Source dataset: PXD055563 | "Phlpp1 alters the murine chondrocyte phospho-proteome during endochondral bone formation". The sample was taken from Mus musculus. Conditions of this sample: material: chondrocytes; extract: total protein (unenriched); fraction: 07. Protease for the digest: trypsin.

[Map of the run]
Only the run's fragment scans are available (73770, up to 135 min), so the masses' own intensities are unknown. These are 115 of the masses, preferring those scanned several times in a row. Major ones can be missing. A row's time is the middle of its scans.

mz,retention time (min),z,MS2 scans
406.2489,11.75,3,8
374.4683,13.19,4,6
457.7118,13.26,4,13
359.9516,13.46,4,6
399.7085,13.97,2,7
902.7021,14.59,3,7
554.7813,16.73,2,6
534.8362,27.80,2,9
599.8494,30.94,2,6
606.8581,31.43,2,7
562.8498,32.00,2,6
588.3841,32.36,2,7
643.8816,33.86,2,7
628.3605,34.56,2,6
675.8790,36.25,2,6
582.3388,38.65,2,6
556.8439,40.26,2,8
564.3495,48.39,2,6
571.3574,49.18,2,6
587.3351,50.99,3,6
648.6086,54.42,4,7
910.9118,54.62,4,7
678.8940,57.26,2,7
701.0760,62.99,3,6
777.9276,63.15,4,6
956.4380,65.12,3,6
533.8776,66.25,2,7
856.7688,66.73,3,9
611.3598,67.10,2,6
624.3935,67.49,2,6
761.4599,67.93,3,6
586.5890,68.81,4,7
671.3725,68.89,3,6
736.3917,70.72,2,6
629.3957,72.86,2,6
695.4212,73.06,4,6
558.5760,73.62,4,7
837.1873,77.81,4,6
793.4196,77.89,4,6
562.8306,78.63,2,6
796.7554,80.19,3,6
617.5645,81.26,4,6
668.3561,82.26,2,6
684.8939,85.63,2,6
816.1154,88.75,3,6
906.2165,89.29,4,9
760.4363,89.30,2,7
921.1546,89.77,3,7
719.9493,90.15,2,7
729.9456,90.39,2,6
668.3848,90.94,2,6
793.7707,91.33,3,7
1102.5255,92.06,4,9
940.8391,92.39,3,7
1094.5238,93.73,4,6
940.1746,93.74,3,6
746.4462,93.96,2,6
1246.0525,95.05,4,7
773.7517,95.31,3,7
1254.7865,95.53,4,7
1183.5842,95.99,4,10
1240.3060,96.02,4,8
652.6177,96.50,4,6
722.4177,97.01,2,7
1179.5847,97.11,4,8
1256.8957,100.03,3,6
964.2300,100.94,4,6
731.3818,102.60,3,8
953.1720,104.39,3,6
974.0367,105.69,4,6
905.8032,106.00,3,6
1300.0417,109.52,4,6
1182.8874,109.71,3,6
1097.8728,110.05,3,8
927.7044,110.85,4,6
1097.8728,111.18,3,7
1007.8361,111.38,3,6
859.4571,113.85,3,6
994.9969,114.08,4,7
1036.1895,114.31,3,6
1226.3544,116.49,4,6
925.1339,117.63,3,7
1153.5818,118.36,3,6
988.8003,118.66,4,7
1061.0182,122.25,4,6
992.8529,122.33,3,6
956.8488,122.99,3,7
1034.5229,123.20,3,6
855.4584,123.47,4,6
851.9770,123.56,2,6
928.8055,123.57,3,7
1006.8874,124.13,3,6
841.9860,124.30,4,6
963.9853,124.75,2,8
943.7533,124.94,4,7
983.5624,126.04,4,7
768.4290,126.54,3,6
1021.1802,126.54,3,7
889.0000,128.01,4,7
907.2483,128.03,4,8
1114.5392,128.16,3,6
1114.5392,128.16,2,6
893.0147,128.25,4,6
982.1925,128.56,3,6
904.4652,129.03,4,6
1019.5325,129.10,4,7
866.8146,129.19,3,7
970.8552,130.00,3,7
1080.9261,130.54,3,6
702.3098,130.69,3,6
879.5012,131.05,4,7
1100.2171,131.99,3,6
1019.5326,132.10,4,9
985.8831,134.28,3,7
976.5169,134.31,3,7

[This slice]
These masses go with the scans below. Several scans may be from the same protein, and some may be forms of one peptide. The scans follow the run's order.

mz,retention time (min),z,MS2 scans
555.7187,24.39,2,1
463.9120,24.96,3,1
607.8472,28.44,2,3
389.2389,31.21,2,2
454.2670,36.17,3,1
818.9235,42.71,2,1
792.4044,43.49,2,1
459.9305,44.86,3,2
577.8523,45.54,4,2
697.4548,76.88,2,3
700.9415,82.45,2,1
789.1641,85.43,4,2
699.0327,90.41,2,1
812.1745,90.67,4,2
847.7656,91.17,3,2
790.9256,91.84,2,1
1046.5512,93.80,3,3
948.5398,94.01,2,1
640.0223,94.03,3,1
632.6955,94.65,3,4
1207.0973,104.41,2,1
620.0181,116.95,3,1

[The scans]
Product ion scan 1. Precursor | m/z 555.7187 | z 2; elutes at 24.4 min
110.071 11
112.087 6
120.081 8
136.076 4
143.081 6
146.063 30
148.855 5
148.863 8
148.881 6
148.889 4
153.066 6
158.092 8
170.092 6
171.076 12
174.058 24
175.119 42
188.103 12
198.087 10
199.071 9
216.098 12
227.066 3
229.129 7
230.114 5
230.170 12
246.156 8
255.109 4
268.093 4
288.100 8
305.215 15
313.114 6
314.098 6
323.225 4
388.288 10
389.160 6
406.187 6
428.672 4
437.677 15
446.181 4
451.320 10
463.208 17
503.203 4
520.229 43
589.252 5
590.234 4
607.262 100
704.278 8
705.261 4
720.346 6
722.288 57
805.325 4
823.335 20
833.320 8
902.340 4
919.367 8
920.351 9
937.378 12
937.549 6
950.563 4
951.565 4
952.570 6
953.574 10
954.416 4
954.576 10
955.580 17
Annotated peaks: y_1 at 175.119, y_2 at 246.156, y_3 at 406.187, y_4 at 463.208, y_5 at 520.229, y_6 at 607.262, y_7 at 722.288, y_8 at 823.335, y_9 at 937.378, b_1 at 174.058, b_2 at 288.100, y_1-NH3 at 158.092, y_2-NH3 at 229.129, y_3-NH3 at 389.160, y_4-NH3 at 446.181, y_5-NH3 at 503.203, y_6-H2O at 589.252, y_6-NH3 at 590.234, y_7-H2O at 704.278, y_8-H2O at 805.325, y_9-H2O at 919.367, y_9-NH3 at 920.351, a_1 at 146.063, int NT-CO at 188.103, int NT-H2O at 198.087, int NT at 216.098, imm(R-NH3) at 112.087
Interpretation: (+42.01)-MNTDSGGC(+57.02)AR - very high
From: Sorbin and SH3 domain-containing protein 2 (Sorbs2, Q3UTJ2)

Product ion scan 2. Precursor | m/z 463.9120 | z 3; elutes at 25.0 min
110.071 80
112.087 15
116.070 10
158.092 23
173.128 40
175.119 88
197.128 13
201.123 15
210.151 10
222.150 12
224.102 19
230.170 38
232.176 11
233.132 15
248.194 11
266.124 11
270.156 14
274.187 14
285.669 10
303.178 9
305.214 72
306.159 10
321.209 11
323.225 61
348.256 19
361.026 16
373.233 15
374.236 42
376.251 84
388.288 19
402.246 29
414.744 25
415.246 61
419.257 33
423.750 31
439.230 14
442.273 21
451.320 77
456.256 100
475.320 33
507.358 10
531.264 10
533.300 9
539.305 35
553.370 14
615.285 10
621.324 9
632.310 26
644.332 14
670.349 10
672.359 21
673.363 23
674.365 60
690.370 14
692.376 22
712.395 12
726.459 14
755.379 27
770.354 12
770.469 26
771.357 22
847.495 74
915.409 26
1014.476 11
Annotated peaks: y_1 at 175.119, y_2 at 274.187, y_3 at 402.246, y_4 at 539.305, y_4(2+) at 270.156, y_6 at 755.379, y_7 at 915.409, y_8 at 1014.476, b_1 at 376.251, b_2 at 475.320, y_1-NH3 at 158.092, a_1 at 348.256, imm(H) at 110.071, imm(R-NH3) at 112.087, intact tag at 305.214
Interpretation: (+304.21)-AVC(+57.02)SEHQVR - very high
From: Thioredoxin domain-containing protein 5 (Txndc5, Q91W90)

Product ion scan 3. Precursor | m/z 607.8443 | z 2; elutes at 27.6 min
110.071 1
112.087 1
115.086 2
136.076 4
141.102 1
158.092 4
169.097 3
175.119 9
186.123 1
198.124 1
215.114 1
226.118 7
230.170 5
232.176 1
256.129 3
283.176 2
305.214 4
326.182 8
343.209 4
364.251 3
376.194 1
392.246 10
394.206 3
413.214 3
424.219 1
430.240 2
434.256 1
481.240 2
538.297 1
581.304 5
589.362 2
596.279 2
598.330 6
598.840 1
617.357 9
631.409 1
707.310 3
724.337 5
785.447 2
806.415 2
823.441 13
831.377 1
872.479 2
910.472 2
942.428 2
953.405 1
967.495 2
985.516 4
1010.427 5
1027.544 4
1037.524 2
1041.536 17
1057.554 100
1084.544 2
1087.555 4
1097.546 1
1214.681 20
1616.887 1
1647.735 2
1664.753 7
Annotated peaks: y_1 at 175.119, y_3 at 343.209, y_4 at 430.240, y_6 at 598.330, y_8 at 823.441, b_1 at 392.246, b_3 at 617.357, b_5 at 785.447, b_6 at 872.479, y_1-NH3 at 158.092, y_3-NH3 at 326.182, y_4-NH3 at 413.214, y_6-NH3 at 581.304, y_8-NH3 at 806.415, a_1 at 364.251, a_3 at 589.362, prec-H2O(2+) at 598.840, prec at 1214.681, int PAS at 256.129, int PQPA at 394.206, int PASPA at 424.219, int PQPAS at 481.240, imm(R-NH3) at 112.087, intact tag at 305.214
Interpretation: (+304.21)-SPQPASPAR - very high
From: Isoform 2 of Synaptopodin (Synpo, Q8CC35-2) (or a close relative)

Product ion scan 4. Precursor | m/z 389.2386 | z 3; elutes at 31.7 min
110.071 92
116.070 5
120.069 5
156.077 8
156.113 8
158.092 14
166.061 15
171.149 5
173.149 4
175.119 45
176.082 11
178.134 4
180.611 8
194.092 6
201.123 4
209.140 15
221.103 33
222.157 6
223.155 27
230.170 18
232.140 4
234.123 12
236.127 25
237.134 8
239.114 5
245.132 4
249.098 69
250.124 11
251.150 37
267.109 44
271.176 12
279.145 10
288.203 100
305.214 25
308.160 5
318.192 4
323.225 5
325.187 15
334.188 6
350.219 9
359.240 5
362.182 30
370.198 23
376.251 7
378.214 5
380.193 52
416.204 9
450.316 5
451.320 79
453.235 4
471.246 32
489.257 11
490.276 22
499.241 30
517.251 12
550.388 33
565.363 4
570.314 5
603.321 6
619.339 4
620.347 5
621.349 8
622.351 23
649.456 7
Annotated peaks: y_1 at 451.320, y_2 at 550.388, y_3 at 649.456, b_2 at 267.109, b_3 at 380.193, b_4 at 517.251, b_2-H2O at 249.098, b_3-H2O at 362.182, b_4-H2O at 499.241, b_4-H2O(2+) at 250.124, a_2 at 239.114, a_4 at 489.257, int LHV at 350.219, imm(H) at 110.071, intact tag at 305.214
Interpretation: EHLHVVK(+304.21) - very high
From: Protein ERGIC-53 (Lman1, Q9D0F3)

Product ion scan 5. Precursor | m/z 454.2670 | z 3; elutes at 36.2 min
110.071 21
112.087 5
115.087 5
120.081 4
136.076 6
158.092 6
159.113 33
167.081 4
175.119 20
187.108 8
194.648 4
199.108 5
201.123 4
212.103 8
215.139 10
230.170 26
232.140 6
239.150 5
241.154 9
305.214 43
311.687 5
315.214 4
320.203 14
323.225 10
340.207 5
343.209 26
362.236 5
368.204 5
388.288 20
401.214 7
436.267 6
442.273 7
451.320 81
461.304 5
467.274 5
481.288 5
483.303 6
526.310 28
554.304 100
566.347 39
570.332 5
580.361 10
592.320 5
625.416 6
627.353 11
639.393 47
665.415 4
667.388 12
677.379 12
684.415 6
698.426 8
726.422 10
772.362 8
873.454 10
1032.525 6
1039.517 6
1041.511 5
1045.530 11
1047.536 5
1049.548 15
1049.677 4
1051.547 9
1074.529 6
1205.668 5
Annotated peaks: y_1 at 451.320, y_2 at 566.347, b_2 at 187.108, b_3 at 343.209, b_5 at 554.304, b_6 at 667.388, y_3-NH3 at 677.379, a_2 at 159.113, a_3 at 315.214, a_5 at 526.310, a_6 at 639.393, int RPN at 368.204, int VRPN at 467.274, int RPNL at 481.288, imm(R-NH3) at 112.087, intact tag at 305.214
Interpretation: SVRPNLQDK(+304.21) - very high
From: Sorbin and SH3 domain-containing protein 2 (Sorbs2, Q3UTJ2)

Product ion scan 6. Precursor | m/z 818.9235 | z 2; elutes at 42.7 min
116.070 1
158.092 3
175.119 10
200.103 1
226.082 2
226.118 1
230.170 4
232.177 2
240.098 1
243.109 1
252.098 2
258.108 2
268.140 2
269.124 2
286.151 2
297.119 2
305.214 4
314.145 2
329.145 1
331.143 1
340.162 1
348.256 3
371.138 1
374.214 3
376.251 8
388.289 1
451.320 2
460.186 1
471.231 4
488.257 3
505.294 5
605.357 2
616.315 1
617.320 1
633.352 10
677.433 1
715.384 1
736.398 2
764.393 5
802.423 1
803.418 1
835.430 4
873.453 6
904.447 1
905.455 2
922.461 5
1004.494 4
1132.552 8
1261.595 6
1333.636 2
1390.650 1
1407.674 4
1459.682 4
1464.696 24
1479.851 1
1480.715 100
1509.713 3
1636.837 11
Annotated peaks: y_1 at 175.119, y_3 at 374.214, y_4 at 488.257, y_5 at 616.315, y_6 at 715.384, y_7 at 802.423, y_8 at 873.453, y_9 at 1004.494, y_10 at 1132.552, y_11 at 1261.595, b_1 at 376.251, b_2 at 505.294, b_3 at 633.352, b_4 at 764.393, b_5 at 835.430, b_6 at 922.461, y_1-NH3 at 158.092, y_2-NH3 at 286.151, y_4-NH3 at 471.231, b_6-H2O at 904.447, a_1 at 348.256, a_3 at 605.357, a_4 at 736.398, prec at 1636.837, int QNA at 314.145, int QMA at 331.143, int EQMA at 460.186, intact tag at 305.214
Interpretation: (+304.21)-AEQMASVQNAQR - very high
From: Tight junction protein 2 (Tjp2, Q9Z0U1)

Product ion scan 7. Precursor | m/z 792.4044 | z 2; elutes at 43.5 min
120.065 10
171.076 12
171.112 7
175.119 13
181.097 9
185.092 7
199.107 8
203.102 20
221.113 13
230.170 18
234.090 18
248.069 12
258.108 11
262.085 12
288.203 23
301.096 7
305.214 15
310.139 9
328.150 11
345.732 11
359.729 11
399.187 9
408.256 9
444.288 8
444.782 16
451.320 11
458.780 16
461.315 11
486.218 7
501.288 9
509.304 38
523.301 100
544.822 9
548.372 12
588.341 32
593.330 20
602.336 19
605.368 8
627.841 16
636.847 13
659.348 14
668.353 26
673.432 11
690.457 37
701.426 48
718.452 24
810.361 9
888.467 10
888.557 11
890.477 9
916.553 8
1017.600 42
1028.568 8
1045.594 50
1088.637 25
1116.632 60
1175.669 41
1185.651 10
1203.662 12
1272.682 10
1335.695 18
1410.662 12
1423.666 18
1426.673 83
Annotated peaks: y_1 at 120.065, y_2 at 221.113, b_1 at 461.315, b_3 at 605.368, b_4 at 718.452, b_6 at 916.553, b_6(2+) at 458.780, b_7 at 1045.594, b_7(2+) at 523.301, b_8 at 1116.632, b_9 at 1203.662, b_9(2+) at 602.336, y_2-H2O at 203.102, b_3-NH3 at 588.341, b_4-NH3 at 701.426, b_7-NH3 at 1028.568, b_9-H2O at 1185.651, b_9-H2O(2+) at 593.330, a_4 at 690.457, a_6 at 888.557, a_7 at 1017.600, a_8 at 1088.637, a_9 at 1175.669, int PTE-H2O at 310.139, int PTE at 328.150, int PTEA at 399.187, int PTEAS at 486.218, intact tag at 305.214
Interpretation: (+304.21)-RGSLPTEASC(+57.02)TT - very high
From: Isoform 2 of Synaptopodin (Synpo, Q8CC35-2) (or a close relative)

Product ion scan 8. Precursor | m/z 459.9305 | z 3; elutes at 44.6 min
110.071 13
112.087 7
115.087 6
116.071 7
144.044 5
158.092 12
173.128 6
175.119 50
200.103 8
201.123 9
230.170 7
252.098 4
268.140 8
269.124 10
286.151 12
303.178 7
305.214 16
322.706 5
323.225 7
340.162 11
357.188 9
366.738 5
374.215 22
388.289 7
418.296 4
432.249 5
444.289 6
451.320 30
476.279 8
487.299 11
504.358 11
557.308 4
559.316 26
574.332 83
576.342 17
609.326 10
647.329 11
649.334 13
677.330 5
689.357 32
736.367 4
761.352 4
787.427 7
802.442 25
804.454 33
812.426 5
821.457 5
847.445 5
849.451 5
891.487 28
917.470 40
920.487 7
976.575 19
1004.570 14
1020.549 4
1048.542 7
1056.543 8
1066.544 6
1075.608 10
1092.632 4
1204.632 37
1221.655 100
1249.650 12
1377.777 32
Annotated peaks: y_1 at 175.119, y_2 at 303.178, y_3 at 374.215, y_4 at 487.299, y_5 at 574.332, y_6 at 689.357, y_7 at 802.442, y_8 at 917.470, b_2 at 576.342, b_4 at 804.454, b_5 at 891.487, b_6 at 1004.570, b_7 at 1075.608, y_1-NH3 at 158.092, y_2-NH3 at 286.151, y_3-NH3 at 357.188, y_5-NH3 at 557.308, b_2-NH3 at 559.316, b_4-NH3 at 787.427, a_6 at 976.575, prec at 1377.777, int SL-CO at 173.128, int AQ at 200.103, int SL at 201.123, imm(R-NH3) at 112.087, intact tag at 305.214
Interpretation: (+304.21)-RDIDSLAQR - very high
From: Protein ERGIC-53 (Lman1, Q9D0F3)

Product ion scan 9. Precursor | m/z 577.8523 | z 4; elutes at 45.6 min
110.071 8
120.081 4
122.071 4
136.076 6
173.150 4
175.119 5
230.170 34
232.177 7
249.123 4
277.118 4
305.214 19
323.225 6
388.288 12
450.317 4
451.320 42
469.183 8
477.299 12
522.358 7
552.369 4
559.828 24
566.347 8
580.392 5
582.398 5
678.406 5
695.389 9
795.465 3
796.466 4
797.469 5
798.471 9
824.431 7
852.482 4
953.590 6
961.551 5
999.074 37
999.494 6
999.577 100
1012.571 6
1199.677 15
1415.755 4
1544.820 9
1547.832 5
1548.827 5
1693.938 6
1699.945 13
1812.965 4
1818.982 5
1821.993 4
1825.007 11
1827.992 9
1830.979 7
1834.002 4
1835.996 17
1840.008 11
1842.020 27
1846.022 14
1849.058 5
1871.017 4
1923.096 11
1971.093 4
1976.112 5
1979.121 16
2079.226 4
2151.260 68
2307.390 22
Annotated peaks: y_1 at 451.320, y_2 at 566.347, y_3 at 695.389, y_4 at 824.431, y_6(2+) at 678.406, b_3 at 953.590, b_3(2+) at 477.299, intact tag at 305.214
Interpretation: (+304.21)-K(+304.21)TDVK(+304.21)EEDK(+304.21) - high
From: Histone deacetylase 2 (Hdac2, P70288)

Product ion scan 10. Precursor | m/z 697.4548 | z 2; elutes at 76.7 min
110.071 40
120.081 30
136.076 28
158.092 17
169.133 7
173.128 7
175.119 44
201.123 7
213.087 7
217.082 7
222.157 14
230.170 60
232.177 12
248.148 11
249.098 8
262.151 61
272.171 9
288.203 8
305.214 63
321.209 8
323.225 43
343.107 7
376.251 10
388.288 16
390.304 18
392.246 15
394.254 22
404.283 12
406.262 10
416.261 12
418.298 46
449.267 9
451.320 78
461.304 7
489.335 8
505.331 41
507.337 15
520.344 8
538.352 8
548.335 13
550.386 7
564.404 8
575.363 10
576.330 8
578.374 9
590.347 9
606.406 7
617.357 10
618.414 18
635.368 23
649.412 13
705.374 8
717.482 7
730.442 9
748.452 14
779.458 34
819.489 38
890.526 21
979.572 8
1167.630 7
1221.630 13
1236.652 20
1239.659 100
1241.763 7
Annotated peaks: -
Interpretation: unidentified

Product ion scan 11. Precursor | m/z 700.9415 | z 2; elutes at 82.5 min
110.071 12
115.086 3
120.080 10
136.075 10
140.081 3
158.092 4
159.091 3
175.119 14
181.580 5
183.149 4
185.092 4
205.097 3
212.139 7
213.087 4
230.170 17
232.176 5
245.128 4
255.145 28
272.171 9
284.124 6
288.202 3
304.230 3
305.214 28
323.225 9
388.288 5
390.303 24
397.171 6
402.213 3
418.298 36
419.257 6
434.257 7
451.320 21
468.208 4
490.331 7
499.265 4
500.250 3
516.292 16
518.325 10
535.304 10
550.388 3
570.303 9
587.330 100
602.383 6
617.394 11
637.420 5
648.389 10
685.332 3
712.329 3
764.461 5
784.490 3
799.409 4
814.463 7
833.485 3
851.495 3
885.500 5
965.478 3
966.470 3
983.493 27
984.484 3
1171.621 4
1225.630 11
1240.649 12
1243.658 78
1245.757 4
Annotated peaks: y_1 at 451.320, y_2 at 550.388, y_3 at 637.420, y_4 at 784.490, b_2 at 419.257, b_3 at 518.325, b_4 at 617.394, b_5 at 764.461, b_6 at 851.495, b_6-H2O at 833.485, a_3 at 490.331, imm(F) at 120.080, intact tag at 305.214
Interpretation: (+304.21)-GGVVFSVK(+304.21) - high
From: ESF1 homolog (Esf1, Q3V1V3)

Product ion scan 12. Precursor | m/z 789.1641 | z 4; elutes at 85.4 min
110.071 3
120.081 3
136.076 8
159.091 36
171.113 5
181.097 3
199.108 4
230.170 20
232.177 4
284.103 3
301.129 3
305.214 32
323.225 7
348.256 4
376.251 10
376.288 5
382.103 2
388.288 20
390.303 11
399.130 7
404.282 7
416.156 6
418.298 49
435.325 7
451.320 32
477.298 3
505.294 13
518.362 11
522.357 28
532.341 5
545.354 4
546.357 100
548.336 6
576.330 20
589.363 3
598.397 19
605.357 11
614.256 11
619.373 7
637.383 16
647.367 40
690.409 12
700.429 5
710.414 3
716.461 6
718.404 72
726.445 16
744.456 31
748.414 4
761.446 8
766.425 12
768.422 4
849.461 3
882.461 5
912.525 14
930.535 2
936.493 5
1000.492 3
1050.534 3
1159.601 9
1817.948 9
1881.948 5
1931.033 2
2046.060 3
Annotated peaks: y_1 at 451.320, y_2 at 522.357, y_3 at 637.383, y_4 at 766.425, y_6 at 1000.492, y_11 at 1881.948, b_1 at 418.298, b_2 at 546.357, b_4 at 744.456, b_5 at 930.535, b_7 at 1159.601, y_3-H2O at 619.373, y_4-H2O at 748.414, y_5-CH4SO at 849.461, y_6-CH4SO at 936.493, y_7-CH4SO at 1050.534, y_11-CH4SO at 1817.948, y_12-CH4SO at 1931.033, y_13-CH4SO at 2046.060, b_4-H2O at 726.445, b_5-H2O at 912.525, a_1 at 390.303, a_2 at 518.362, a_4 at 716.461, int LG at 171.113, int PT-H2O at 181.097, int PT at 199.108, int WN at 301.129, int WND at 416.156, int DK(+304.21) at 548.336, int GDK(+304.21) at 605.357, int PTWND at 614.256, int K(+304.21)YN at 710.414, int GDK(+304.21)Y at 768.422, imm(Y) at 136.076, imm(W) at 159.091, intact tag at 305.214
Interpretation: (+304.21)-LQPTWNDLGDK(+304.21)YNSM(+15.99)EDAK(+304.21) - very high
From: Thioredoxin domain-containing protein 5 (Txndc5, Q91W90)

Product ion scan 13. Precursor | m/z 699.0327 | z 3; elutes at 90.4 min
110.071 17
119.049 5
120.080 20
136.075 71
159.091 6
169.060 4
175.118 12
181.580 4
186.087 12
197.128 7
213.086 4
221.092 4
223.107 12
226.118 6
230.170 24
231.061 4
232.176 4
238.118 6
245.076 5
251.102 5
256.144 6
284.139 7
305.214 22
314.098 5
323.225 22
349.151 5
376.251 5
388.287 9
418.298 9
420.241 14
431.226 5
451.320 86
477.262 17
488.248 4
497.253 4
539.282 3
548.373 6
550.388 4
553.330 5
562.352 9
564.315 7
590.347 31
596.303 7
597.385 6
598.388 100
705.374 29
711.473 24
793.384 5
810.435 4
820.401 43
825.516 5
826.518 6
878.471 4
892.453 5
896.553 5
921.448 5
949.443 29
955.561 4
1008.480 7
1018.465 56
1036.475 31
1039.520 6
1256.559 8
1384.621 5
Annotated peaks: y_1 at 451.320, y_2 at 598.388, y_3 at 711.473, y_5 at 896.553, b_1 at 420.241, b_2 at 477.262, b_3 at 590.347, b_4 at 705.374, b_5 at 820.401, b_6 at 949.443, b_7 at 1036.475, b_9 at 1256.559, b_10 at 1384.621, b_7-H2O at 1018.465, a_3 at 562.352, a_6 at 921.448, a_7 at 1008.480, int GQ at 186.087, int YG at 221.092, int SY-CO at 223.107, int DD at 231.061, int DE at 245.076, int SY at 251.102, int YGQ at 349.151, imm(F) at 120.080, imm(Y) at 136.075, intact tag at 305.214
Interpretation: (+304.21)-DGIDDESYGQIFK(+304.21) - very high
From: Histone deacetylase 2 (Hdac2, P70288)

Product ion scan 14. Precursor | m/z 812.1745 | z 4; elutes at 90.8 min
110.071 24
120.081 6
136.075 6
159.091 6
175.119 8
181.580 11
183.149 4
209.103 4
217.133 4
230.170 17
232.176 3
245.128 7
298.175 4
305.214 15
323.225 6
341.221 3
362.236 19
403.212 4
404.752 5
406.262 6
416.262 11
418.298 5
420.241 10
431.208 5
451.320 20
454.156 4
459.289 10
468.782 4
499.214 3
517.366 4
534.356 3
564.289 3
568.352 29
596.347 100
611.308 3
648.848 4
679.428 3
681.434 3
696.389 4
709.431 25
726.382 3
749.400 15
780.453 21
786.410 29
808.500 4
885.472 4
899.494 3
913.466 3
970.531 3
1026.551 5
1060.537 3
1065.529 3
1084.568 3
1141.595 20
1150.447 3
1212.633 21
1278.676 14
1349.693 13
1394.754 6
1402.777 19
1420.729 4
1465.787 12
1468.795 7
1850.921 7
Annotated peaks: y_1 at 175.119, y_3 at 416.262, y_7 at 786.410, y_8 at 899.494, y_9 at 970.531, y_10 at 1084.568, y_11 at 1141.595, y_12 at 1212.633, y_13 at 1349.693, y_14 at 1420.729, y_17 at 1850.921, b_1 at 362.236, b_2 at 459.289, b_3 at 596.347, b_4 at 709.431, b_5 at 808.500, b_5(2+) at 404.752, b_6(2+) at 468.782, b_10(2+) at 648.848, b_10-H2O at 1278.676, a_3 at 568.352, a_4 at 681.434, int AH at 209.103, int PF-CO at 217.133, int PF at 245.128, int TVP at 298.175, int LVQ at 341.221, int PFW at 431.208, int PSADQ at 499.214, imm(H) at 110.071, imm(F) at 120.081, imm(W) at 159.091, intact tag at 305.214
Interpretation: (+304.21)-GPHLVQSDGTVPFWAHAGNAIPSADQIR - very high
From: Protein ERGIC-53 (Lman1, Q9D0F3)

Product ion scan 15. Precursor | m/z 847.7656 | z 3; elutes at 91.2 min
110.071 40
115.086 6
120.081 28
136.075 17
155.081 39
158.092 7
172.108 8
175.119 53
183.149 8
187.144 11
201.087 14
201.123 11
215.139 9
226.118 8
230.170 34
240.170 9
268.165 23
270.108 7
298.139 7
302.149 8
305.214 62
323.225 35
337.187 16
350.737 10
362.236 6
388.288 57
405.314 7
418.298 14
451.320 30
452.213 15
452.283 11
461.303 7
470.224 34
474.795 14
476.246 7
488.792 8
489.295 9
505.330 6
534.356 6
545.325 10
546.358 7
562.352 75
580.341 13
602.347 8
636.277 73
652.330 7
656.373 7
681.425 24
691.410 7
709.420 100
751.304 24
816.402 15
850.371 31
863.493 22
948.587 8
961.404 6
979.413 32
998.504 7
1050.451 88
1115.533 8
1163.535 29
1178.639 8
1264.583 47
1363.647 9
Annotated peaks: y_1 at 175.119, y_4 at 476.246, y_5 at 636.277, y_6 at 751.304, y_7 at 850.371, y_8 at 979.413, y_9 at 1050.451, y_10 at 1163.535, y_11 at 1264.583, y_12 at 1363.647, b_2 at 562.352, b_3 at 709.420, b_5 at 863.493, b_6(2+) at 488.792, b_8 at 1178.639, y_1-NH3 at 158.092, y_8-H2O at 961.404, b_2-NH3 at 545.325, b_3-H2O at 691.410, a_1 at 405.314, a_2 at 534.356, a_3 at 681.425, int PG at 155.081, int TI-CO at 187.144, int AE at 201.087, int LS at 201.123, int TI at 215.139, int PGL at 268.165, int FPG at 302.149, int PGLSD at 470.224, imm(F) at 120.081, intact tag at 305.214, b_6(2+) M+1 at 489.295
Interpretation: K(+304.21)EFPGLSDVTIAEVDC(+57.02)TAER - moderate / (+304.21)-KEFPGLSDVTIAEVDC(+57.02)TAER - very low
Localization is not certain.
From: Thioredoxin domain-containing protein 5 (Txndc5, Q91W90)

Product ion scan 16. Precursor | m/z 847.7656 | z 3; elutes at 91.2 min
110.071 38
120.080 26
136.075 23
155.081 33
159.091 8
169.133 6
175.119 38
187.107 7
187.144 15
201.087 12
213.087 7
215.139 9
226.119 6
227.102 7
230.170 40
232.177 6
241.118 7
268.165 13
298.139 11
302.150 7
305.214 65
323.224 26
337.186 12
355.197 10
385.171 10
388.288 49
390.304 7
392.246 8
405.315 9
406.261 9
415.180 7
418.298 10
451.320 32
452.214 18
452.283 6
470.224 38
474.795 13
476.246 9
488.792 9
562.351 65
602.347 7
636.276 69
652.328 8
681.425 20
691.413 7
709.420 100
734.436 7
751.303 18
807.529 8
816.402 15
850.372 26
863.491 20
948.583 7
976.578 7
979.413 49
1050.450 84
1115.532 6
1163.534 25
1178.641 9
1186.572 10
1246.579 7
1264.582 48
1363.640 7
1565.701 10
Annotated peaks: y_1 at 175.119, y_4 at 476.246, y_5 at 636.276, y_6 at 751.303, y_7 at 850.372, y_8 at 979.413, y_9 at 1050.450, y_10 at 1163.534, y_11 at 1264.582, y_12 at 1363.640, y_14 at 1565.701, b_2 at 562.351, b_3 at 709.420, b_5 at 863.491, b_6 at 976.578, b_6(2+) at 488.792, b_8 at 1178.641, y_11-H2O at 1246.579, b_3-H2O at 691.413, a_1 at 405.315, a_3 at 681.425, a_6 at 948.583, int PG at 155.081, int TI-CO at 187.144, int AE at 201.087, int TI at 215.139, int PGL at 268.165, int FPG at 302.150, int PGLS at 355.197, int AEVD at 415.180, int PGLSD at 470.224, imm(F) at 120.080, intact tag at 305.214
Interpretation: K(+304.21)EFPGLSDVTIAEVDC(+57.02)TAER - very high
From: Thioredoxin domain-containing protein 5 (Txndc5, Q91W90)

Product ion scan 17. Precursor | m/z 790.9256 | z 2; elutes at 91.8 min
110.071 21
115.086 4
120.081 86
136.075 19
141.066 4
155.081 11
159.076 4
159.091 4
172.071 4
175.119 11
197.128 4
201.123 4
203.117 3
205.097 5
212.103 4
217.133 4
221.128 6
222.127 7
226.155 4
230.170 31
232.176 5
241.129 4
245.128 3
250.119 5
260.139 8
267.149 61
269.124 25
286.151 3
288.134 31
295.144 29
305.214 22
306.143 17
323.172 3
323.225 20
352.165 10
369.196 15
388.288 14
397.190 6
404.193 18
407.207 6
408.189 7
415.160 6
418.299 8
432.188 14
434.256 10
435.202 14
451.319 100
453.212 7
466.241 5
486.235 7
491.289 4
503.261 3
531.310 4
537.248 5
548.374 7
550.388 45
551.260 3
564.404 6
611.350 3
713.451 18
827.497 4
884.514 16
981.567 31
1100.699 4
Annotated peaks: y_1 at 451.319, y_2 at 550.388, y_3 at 713.451, y_4 at 827.497, y_5 at 884.514, y_6 at 981.567, y_6(2+) at 491.289, b_2 at 295.144, b_3 at 352.165, b_4 at 453.212, b_4-H2O at 435.202, a_2 at 267.149, int GT-H2O at 141.066, int PG at 155.081, int GT at 159.076, int GN at 172.071, int FG at 205.097, int FP-CO at 217.133, int FP at 245.128, int PGN at 269.124, int FGT-H2O at 288.134, int FGT at 306.143, int PGNY at 432.188, imm(F) at 120.081, imm(Y) at 136.075, intact tag at 305.214
Interpretation: FFGTFPGNYVK(+304.21) - very high
From: Sorbin and SH3 domain-containing protein 2 (Sorbs2, Q3UTJ2)

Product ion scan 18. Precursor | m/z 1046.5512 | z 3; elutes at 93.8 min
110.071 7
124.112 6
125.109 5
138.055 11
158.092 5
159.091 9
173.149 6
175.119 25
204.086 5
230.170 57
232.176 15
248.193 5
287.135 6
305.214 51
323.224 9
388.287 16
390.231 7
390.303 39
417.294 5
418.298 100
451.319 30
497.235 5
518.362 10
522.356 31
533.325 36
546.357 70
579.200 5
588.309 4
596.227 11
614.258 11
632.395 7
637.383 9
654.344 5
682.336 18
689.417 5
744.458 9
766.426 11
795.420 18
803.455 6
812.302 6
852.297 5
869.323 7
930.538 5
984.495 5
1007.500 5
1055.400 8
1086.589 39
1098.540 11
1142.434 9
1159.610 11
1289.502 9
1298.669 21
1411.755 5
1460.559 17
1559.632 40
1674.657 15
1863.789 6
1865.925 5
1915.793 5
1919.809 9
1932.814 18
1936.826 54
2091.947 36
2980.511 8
Compared with scan 12, the neutral mass is about 16.00 Da lighter. The peaks in common include scan 12's b_2, b_4, b_5, b_7, y_1, y_2, y_3 and y_4. Moved by the same mass: that scan's y_6 to 984.495.
Annotated peaks: y_1 at 451.319, y_2 at 522.356, y_3 at 637.383, y_4 at 766.426, y_6 at 984.495, y_7 at 1098.540, b_1 at 418.298, b_2 at 546.357, b_4 at 744.458, b_5 at 930.538, b_7 at 1159.610, a_1 at 390.303, a_2 at 518.362, int PTWND at 614.258, imm(W) at 159.091, intact tag at 305.214
Interpretation: (+304.21)-LQPTWNDLGDK(+304.21)YNSMEDAK(+304.21) - very high
From: Thioredoxin domain-containing protein 5 (Txndc5, Q91W90)

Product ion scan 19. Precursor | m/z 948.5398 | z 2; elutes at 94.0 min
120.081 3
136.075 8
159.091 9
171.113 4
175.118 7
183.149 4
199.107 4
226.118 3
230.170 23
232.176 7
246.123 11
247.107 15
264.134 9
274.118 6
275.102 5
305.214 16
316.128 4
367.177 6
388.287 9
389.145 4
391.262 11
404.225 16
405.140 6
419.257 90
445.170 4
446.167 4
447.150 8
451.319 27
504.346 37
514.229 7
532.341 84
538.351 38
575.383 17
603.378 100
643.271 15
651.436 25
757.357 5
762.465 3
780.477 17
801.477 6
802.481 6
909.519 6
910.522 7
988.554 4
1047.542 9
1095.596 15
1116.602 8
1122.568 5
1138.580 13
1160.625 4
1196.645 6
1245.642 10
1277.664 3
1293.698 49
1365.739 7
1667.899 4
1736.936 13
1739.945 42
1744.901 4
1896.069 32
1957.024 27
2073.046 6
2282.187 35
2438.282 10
Annotated peaks: y_1 at 451.319, y_2 at 538.351, y_3 at 651.436, y_4 at 780.477, y_5 at 909.519, y_6 at 1095.596, y_7 at 1196.645, y_8 at 1293.698, b_1 at 419.257, b_2 at 532.341, b_3 at 603.378, b_5 at 801.477, b_7 at 1116.602, b_8 at 1245.642, y_4-H2O at 762.465, a_1 at 391.262, a_2 at 504.346, a_3 at 575.383, prec at 1896.069, int PT-CO at 171.113, int PT at 199.107, int WE at 316.128, int WEE at 445.170, int PTWE at 514.229, int PTWEE at 643.271, imm(W) at 159.091, intact tag at 305.214, b_5 M+1 at 802.481
Interpretation: (+304.21)-NLAPTWEELSK(+304.21) - very high
From: Thioredoxin domain-containing protein 5 (Txndc5, Q91W90)

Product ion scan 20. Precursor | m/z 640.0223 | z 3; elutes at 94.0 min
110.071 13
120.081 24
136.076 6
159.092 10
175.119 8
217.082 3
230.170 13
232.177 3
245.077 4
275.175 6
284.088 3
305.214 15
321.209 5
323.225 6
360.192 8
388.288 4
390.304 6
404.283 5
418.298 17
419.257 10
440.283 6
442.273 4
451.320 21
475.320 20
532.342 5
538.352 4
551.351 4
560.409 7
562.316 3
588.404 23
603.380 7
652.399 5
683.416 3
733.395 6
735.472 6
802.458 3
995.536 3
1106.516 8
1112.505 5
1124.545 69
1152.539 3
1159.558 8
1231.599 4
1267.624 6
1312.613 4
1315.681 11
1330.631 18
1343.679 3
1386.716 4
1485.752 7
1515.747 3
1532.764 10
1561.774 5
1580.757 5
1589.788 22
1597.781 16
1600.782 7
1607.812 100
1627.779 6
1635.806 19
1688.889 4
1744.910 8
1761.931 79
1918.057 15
Annotated peaks: y_1 at 451.320, y_2 at 538.352, y_4 at 802.458, y_8 at 1315.681, y_9 at 1386.716, b_1 at 419.257, b_2 at 532.342, b_3 at 603.380, b_8 at 1267.624, prec at 1918.057, imm(W) at 159.092, intact tag at 305.214
Interpretation: (+304.21)-NLAPTWEELSK(+304.21), carrying a sodium ion in place of a proton (+21.982 Da) at an undetermined site - low
From: Thioredoxin domain-containing protein 5 (Txndc5, Q91W90), if the peptide is right

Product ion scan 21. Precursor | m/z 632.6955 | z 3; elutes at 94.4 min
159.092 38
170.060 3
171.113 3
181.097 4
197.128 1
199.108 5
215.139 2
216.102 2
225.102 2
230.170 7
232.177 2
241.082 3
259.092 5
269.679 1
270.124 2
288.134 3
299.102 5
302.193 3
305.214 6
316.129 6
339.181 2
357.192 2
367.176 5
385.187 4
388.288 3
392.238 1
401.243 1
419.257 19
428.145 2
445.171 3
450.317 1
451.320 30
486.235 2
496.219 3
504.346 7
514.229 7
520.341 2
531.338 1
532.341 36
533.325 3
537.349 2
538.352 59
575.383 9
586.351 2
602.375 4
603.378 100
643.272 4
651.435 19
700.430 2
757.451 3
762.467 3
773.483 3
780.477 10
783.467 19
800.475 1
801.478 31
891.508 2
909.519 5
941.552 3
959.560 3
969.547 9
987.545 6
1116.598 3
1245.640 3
The same neutral mass as scan 19, at another charge and at about the same time. The peaks in common include scan 19's b_5, b_7, b_8, y_1, y_2, y_3, y_4 and y_5.
Annotated peaks: y_1 at 451.320, y_2 at 538.352, y_2(2+) at 269.679, y_3 at 651.435, y_4 at 780.477, y_5 at 909.519, b_1 at 419.257, b_2 at 532.341, b_3 at 603.378, b_4 at 700.430, b_5 at 801.478, b_7 at 1116.598, b_8 at 1245.640, y_2-H2O at 520.341, y_4-H2O at 762.467, y_5-H2O at 891.508, b_3-NH3 at 586.351, b_5-H2O at 783.467, b_6-H2O at 969.547, a_2 at 504.346, a_3 at 575.383, a_5 at 773.483, int PT-CO at 171.113, int PT-H2O at 181.097, int PT at 199.108, int EE-H2O at 241.082, int EE at 259.092, int TW-H2O at 270.124, int TW at 288.134, int WE at 316.129, int PTW-H2O at 367.176, int PTW at 385.187, int WEE at 445.171, int PTWE at 514.229, int PTWEE at 643.272, imm(W) at 159.092, intact tag at 305.214
Interpretation: (+304.21)-NLAPTWEELSK(+304.21) - very high
From: Thioredoxin domain-containing protein 5 (Txndc5, Q91W90)

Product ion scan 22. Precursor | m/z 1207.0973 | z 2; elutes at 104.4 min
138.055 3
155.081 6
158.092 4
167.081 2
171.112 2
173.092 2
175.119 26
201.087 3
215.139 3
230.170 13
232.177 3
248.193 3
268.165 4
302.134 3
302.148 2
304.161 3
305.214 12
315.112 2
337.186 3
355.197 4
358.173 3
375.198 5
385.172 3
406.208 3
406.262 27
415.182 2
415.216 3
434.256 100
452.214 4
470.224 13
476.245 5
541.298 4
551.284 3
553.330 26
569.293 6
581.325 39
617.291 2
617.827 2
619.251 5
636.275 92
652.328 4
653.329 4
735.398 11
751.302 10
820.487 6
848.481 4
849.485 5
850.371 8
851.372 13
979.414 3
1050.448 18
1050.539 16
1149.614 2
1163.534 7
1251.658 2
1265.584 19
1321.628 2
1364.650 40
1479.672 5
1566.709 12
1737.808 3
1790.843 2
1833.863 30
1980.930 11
Relative to scan 16, this peptide measures about 128.09 Da lighter. Shared peaks include scan 16's y_1, y_4, y_5, y_6, y_7, y_8, y_9 and y_10. Shifted by that mass: scan 16's b_2 to 434.256 (b_1 here), b_3 to 581.325 (b_2 here), b_5 to 735.398 (b_4 here), b_6 to 848.481 (b_5 here), b_8 to 1050.539 (b_7 here).
Annotated peaks: y_1 at 175.119, y_2 at 304.161, y_3 at 375.198, y_4 at 476.245, y_5 at 636.275, y_6 at 751.302, y_7 at 850.371, y_8 at 979.414, y_9 at 1050.448, y_10 at 1163.534, b_1 at 434.256, b_2 at 581.325, b_4 at 735.398, b_5 at 848.481, b_7 at 1050.539, b_8 at 1149.614, y_1-NH3 at 158.092, y_3-NH3 at 358.173, y_5-NH3 at 619.251, a_1 at 406.262, a_2 at 553.330, a_5 at 820.487, int PG at 155.081, int GL at 171.112, int TA at 173.092, int AE at 201.087, int TI at 215.139, int PGL at 268.165, int SDV at 302.134, int FPG at 302.148, int PGLS at 355.197, int AEVD at 415.182, int LSDV at 415.216, int PGLSD at 470.224, int PGLSDV at 569.293, intact tag at 305.214
Interpretation: (+304.21)-EFPGLSDVTIAEVDC(+57.02)TAER - very high
From: Thioredoxin domain-containing protein 5 (Txndc5, Q91W90)

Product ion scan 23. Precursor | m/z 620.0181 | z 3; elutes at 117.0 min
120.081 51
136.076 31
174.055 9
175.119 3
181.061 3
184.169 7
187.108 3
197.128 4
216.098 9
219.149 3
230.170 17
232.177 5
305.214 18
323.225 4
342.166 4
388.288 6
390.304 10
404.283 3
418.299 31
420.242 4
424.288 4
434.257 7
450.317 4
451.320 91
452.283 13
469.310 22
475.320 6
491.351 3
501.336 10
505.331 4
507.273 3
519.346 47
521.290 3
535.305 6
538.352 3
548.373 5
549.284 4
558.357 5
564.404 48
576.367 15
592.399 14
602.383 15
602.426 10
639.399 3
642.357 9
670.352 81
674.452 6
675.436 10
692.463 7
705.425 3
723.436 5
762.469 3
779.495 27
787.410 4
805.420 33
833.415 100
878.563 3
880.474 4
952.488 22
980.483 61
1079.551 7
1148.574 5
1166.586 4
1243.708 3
Annotated peaks: y_1 at 451.320, y_2 at 564.404, y_3 at 692.463, y_4 at 779.495, y_5 at 878.563, b_1 at 452.283, b_2 at 670.352, b_3 at 833.415, b_4 at 980.483, b_5 at 1079.551, b_6 at 1166.586, y_3-H2O at 674.452, y_3-NH3 at 675.436, y_4-NH3 at 762.469, b_6-H2O at 1148.574, a_1 at 424.288, a_2 at 642.357, a_3 at 805.420, a_4 at 952.488, int VS at 187.108, int SQ at 216.098, imm(F) at 120.081, imm(Y) at 136.076, intact tag at 305.214
Interpretation: (+304.21)-FW(+31.99)YFVSQLK(+304.21) - high
From: Large ribosomal subunit protein eL20 (Rpl18a, P62717)

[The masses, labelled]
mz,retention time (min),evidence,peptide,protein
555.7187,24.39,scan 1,(+42.01)-MNTDSGGC(+57.02)AR,Sorbs2
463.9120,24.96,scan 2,(+304.21)-AVC(+57.02)SEHQVR,Txndc5
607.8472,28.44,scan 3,(+304.21)-SPQPASPAR,Synpo (or a close relative)
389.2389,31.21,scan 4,EHLHVVK(+304.21),Lman1
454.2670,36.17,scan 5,SVRPNLQDK(+304.21),Sorbs2
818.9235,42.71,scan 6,(+304.21)-AEQMASVQNAQR,Tjp2
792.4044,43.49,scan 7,(+304.21)-RGSLPTEASC(+57.02)TT,Synpo (or a close relative)
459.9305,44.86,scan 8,(+304.21)-RDIDSLAQR,Lman1
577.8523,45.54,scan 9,(+304.21)-K(+304.21)TDVK(+304.21)EEDK(+304.21),Hdac2
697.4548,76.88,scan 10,unknown,-
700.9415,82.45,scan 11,(+304.21)-GGVVFSVK(+304.21),Esf1
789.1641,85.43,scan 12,(+304.21)-LQPTWNDLGDK(+304.21)YNSM(+15.99)EDAK(+304.21),Txndc5
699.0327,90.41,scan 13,(+304.21)-DGIDDESYGQIFK(+304.21),Hdac2
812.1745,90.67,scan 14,(+304.21)-GPHLVQSDGTVPFWAHAGNAIPSADQIR,Lman1
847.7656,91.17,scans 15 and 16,K(+304.21)EFPGLSDVTIAEVDC(+57.02)TAER,Txndc5
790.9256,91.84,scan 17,FFGTFPGNYVK(+304.21),Sorbs2
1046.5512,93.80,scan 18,(+304.21)-LQPTWNDLGDK(+304.21)YNSMEDAK(+304.21),Txndc5
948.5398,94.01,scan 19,(+304.21)-NLAPTWEELSK(+304.21),Txndc5
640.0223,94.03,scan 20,(+304.21)-NLAPTWEELSK(+304.21) with a sodium ion in place of a proton (+21.982 Da) (unlocalised) (only a guess),"Txndc5, if the peptide is right"
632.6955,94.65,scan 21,(+304.21)-NLAPTWEELSK(+304.21),Txndc5
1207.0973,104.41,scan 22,(+304.21)-EFPGLSDVTIAEVDC(+57.02)TAER,Txndc5
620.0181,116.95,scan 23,(+304.21)-FW(+31.99)YFVSQLK(+304.21),Rpl18a

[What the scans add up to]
- Scans 1, 5 and 17: 3 peptides of Sorbin and SH3 domain-containing protein 2 (Sorbs2, Q3UTJ2). These scans cover residues 1-10, 72-80 and 1168-1178 of its 1180 residues.
- Scans 2, 12, 15, 16, 18, 19, 21 and 22: 5 peptides of Thioredoxin domain-containing protein 5 (Txndc5, Q91W90). These scans cover residues 81-99, 238-246 and 340-370 of its 417 residues. Scan 20 may belong here too.
- Scans 3 and 7: 2 peptides of Isoform 2 of Synaptopodin (Synpo, Q8CC35-2). These scans cover residues 803-811 and 890-901 of its 901 residues. Each could also come from a close relative.
- Scans 4, 8 and 14: 3 peptides of Protein ERGIC-53 (Lman1, Q9D0F3). These scans cover residues 62-89 and 448-463 of its 517 residues.
- Scans 9 and 13: 2 peptides of Histone deacetylase 2 (Hdac2, P70288). These scans cover residues 231-243 and 458-466 of its 488 residues.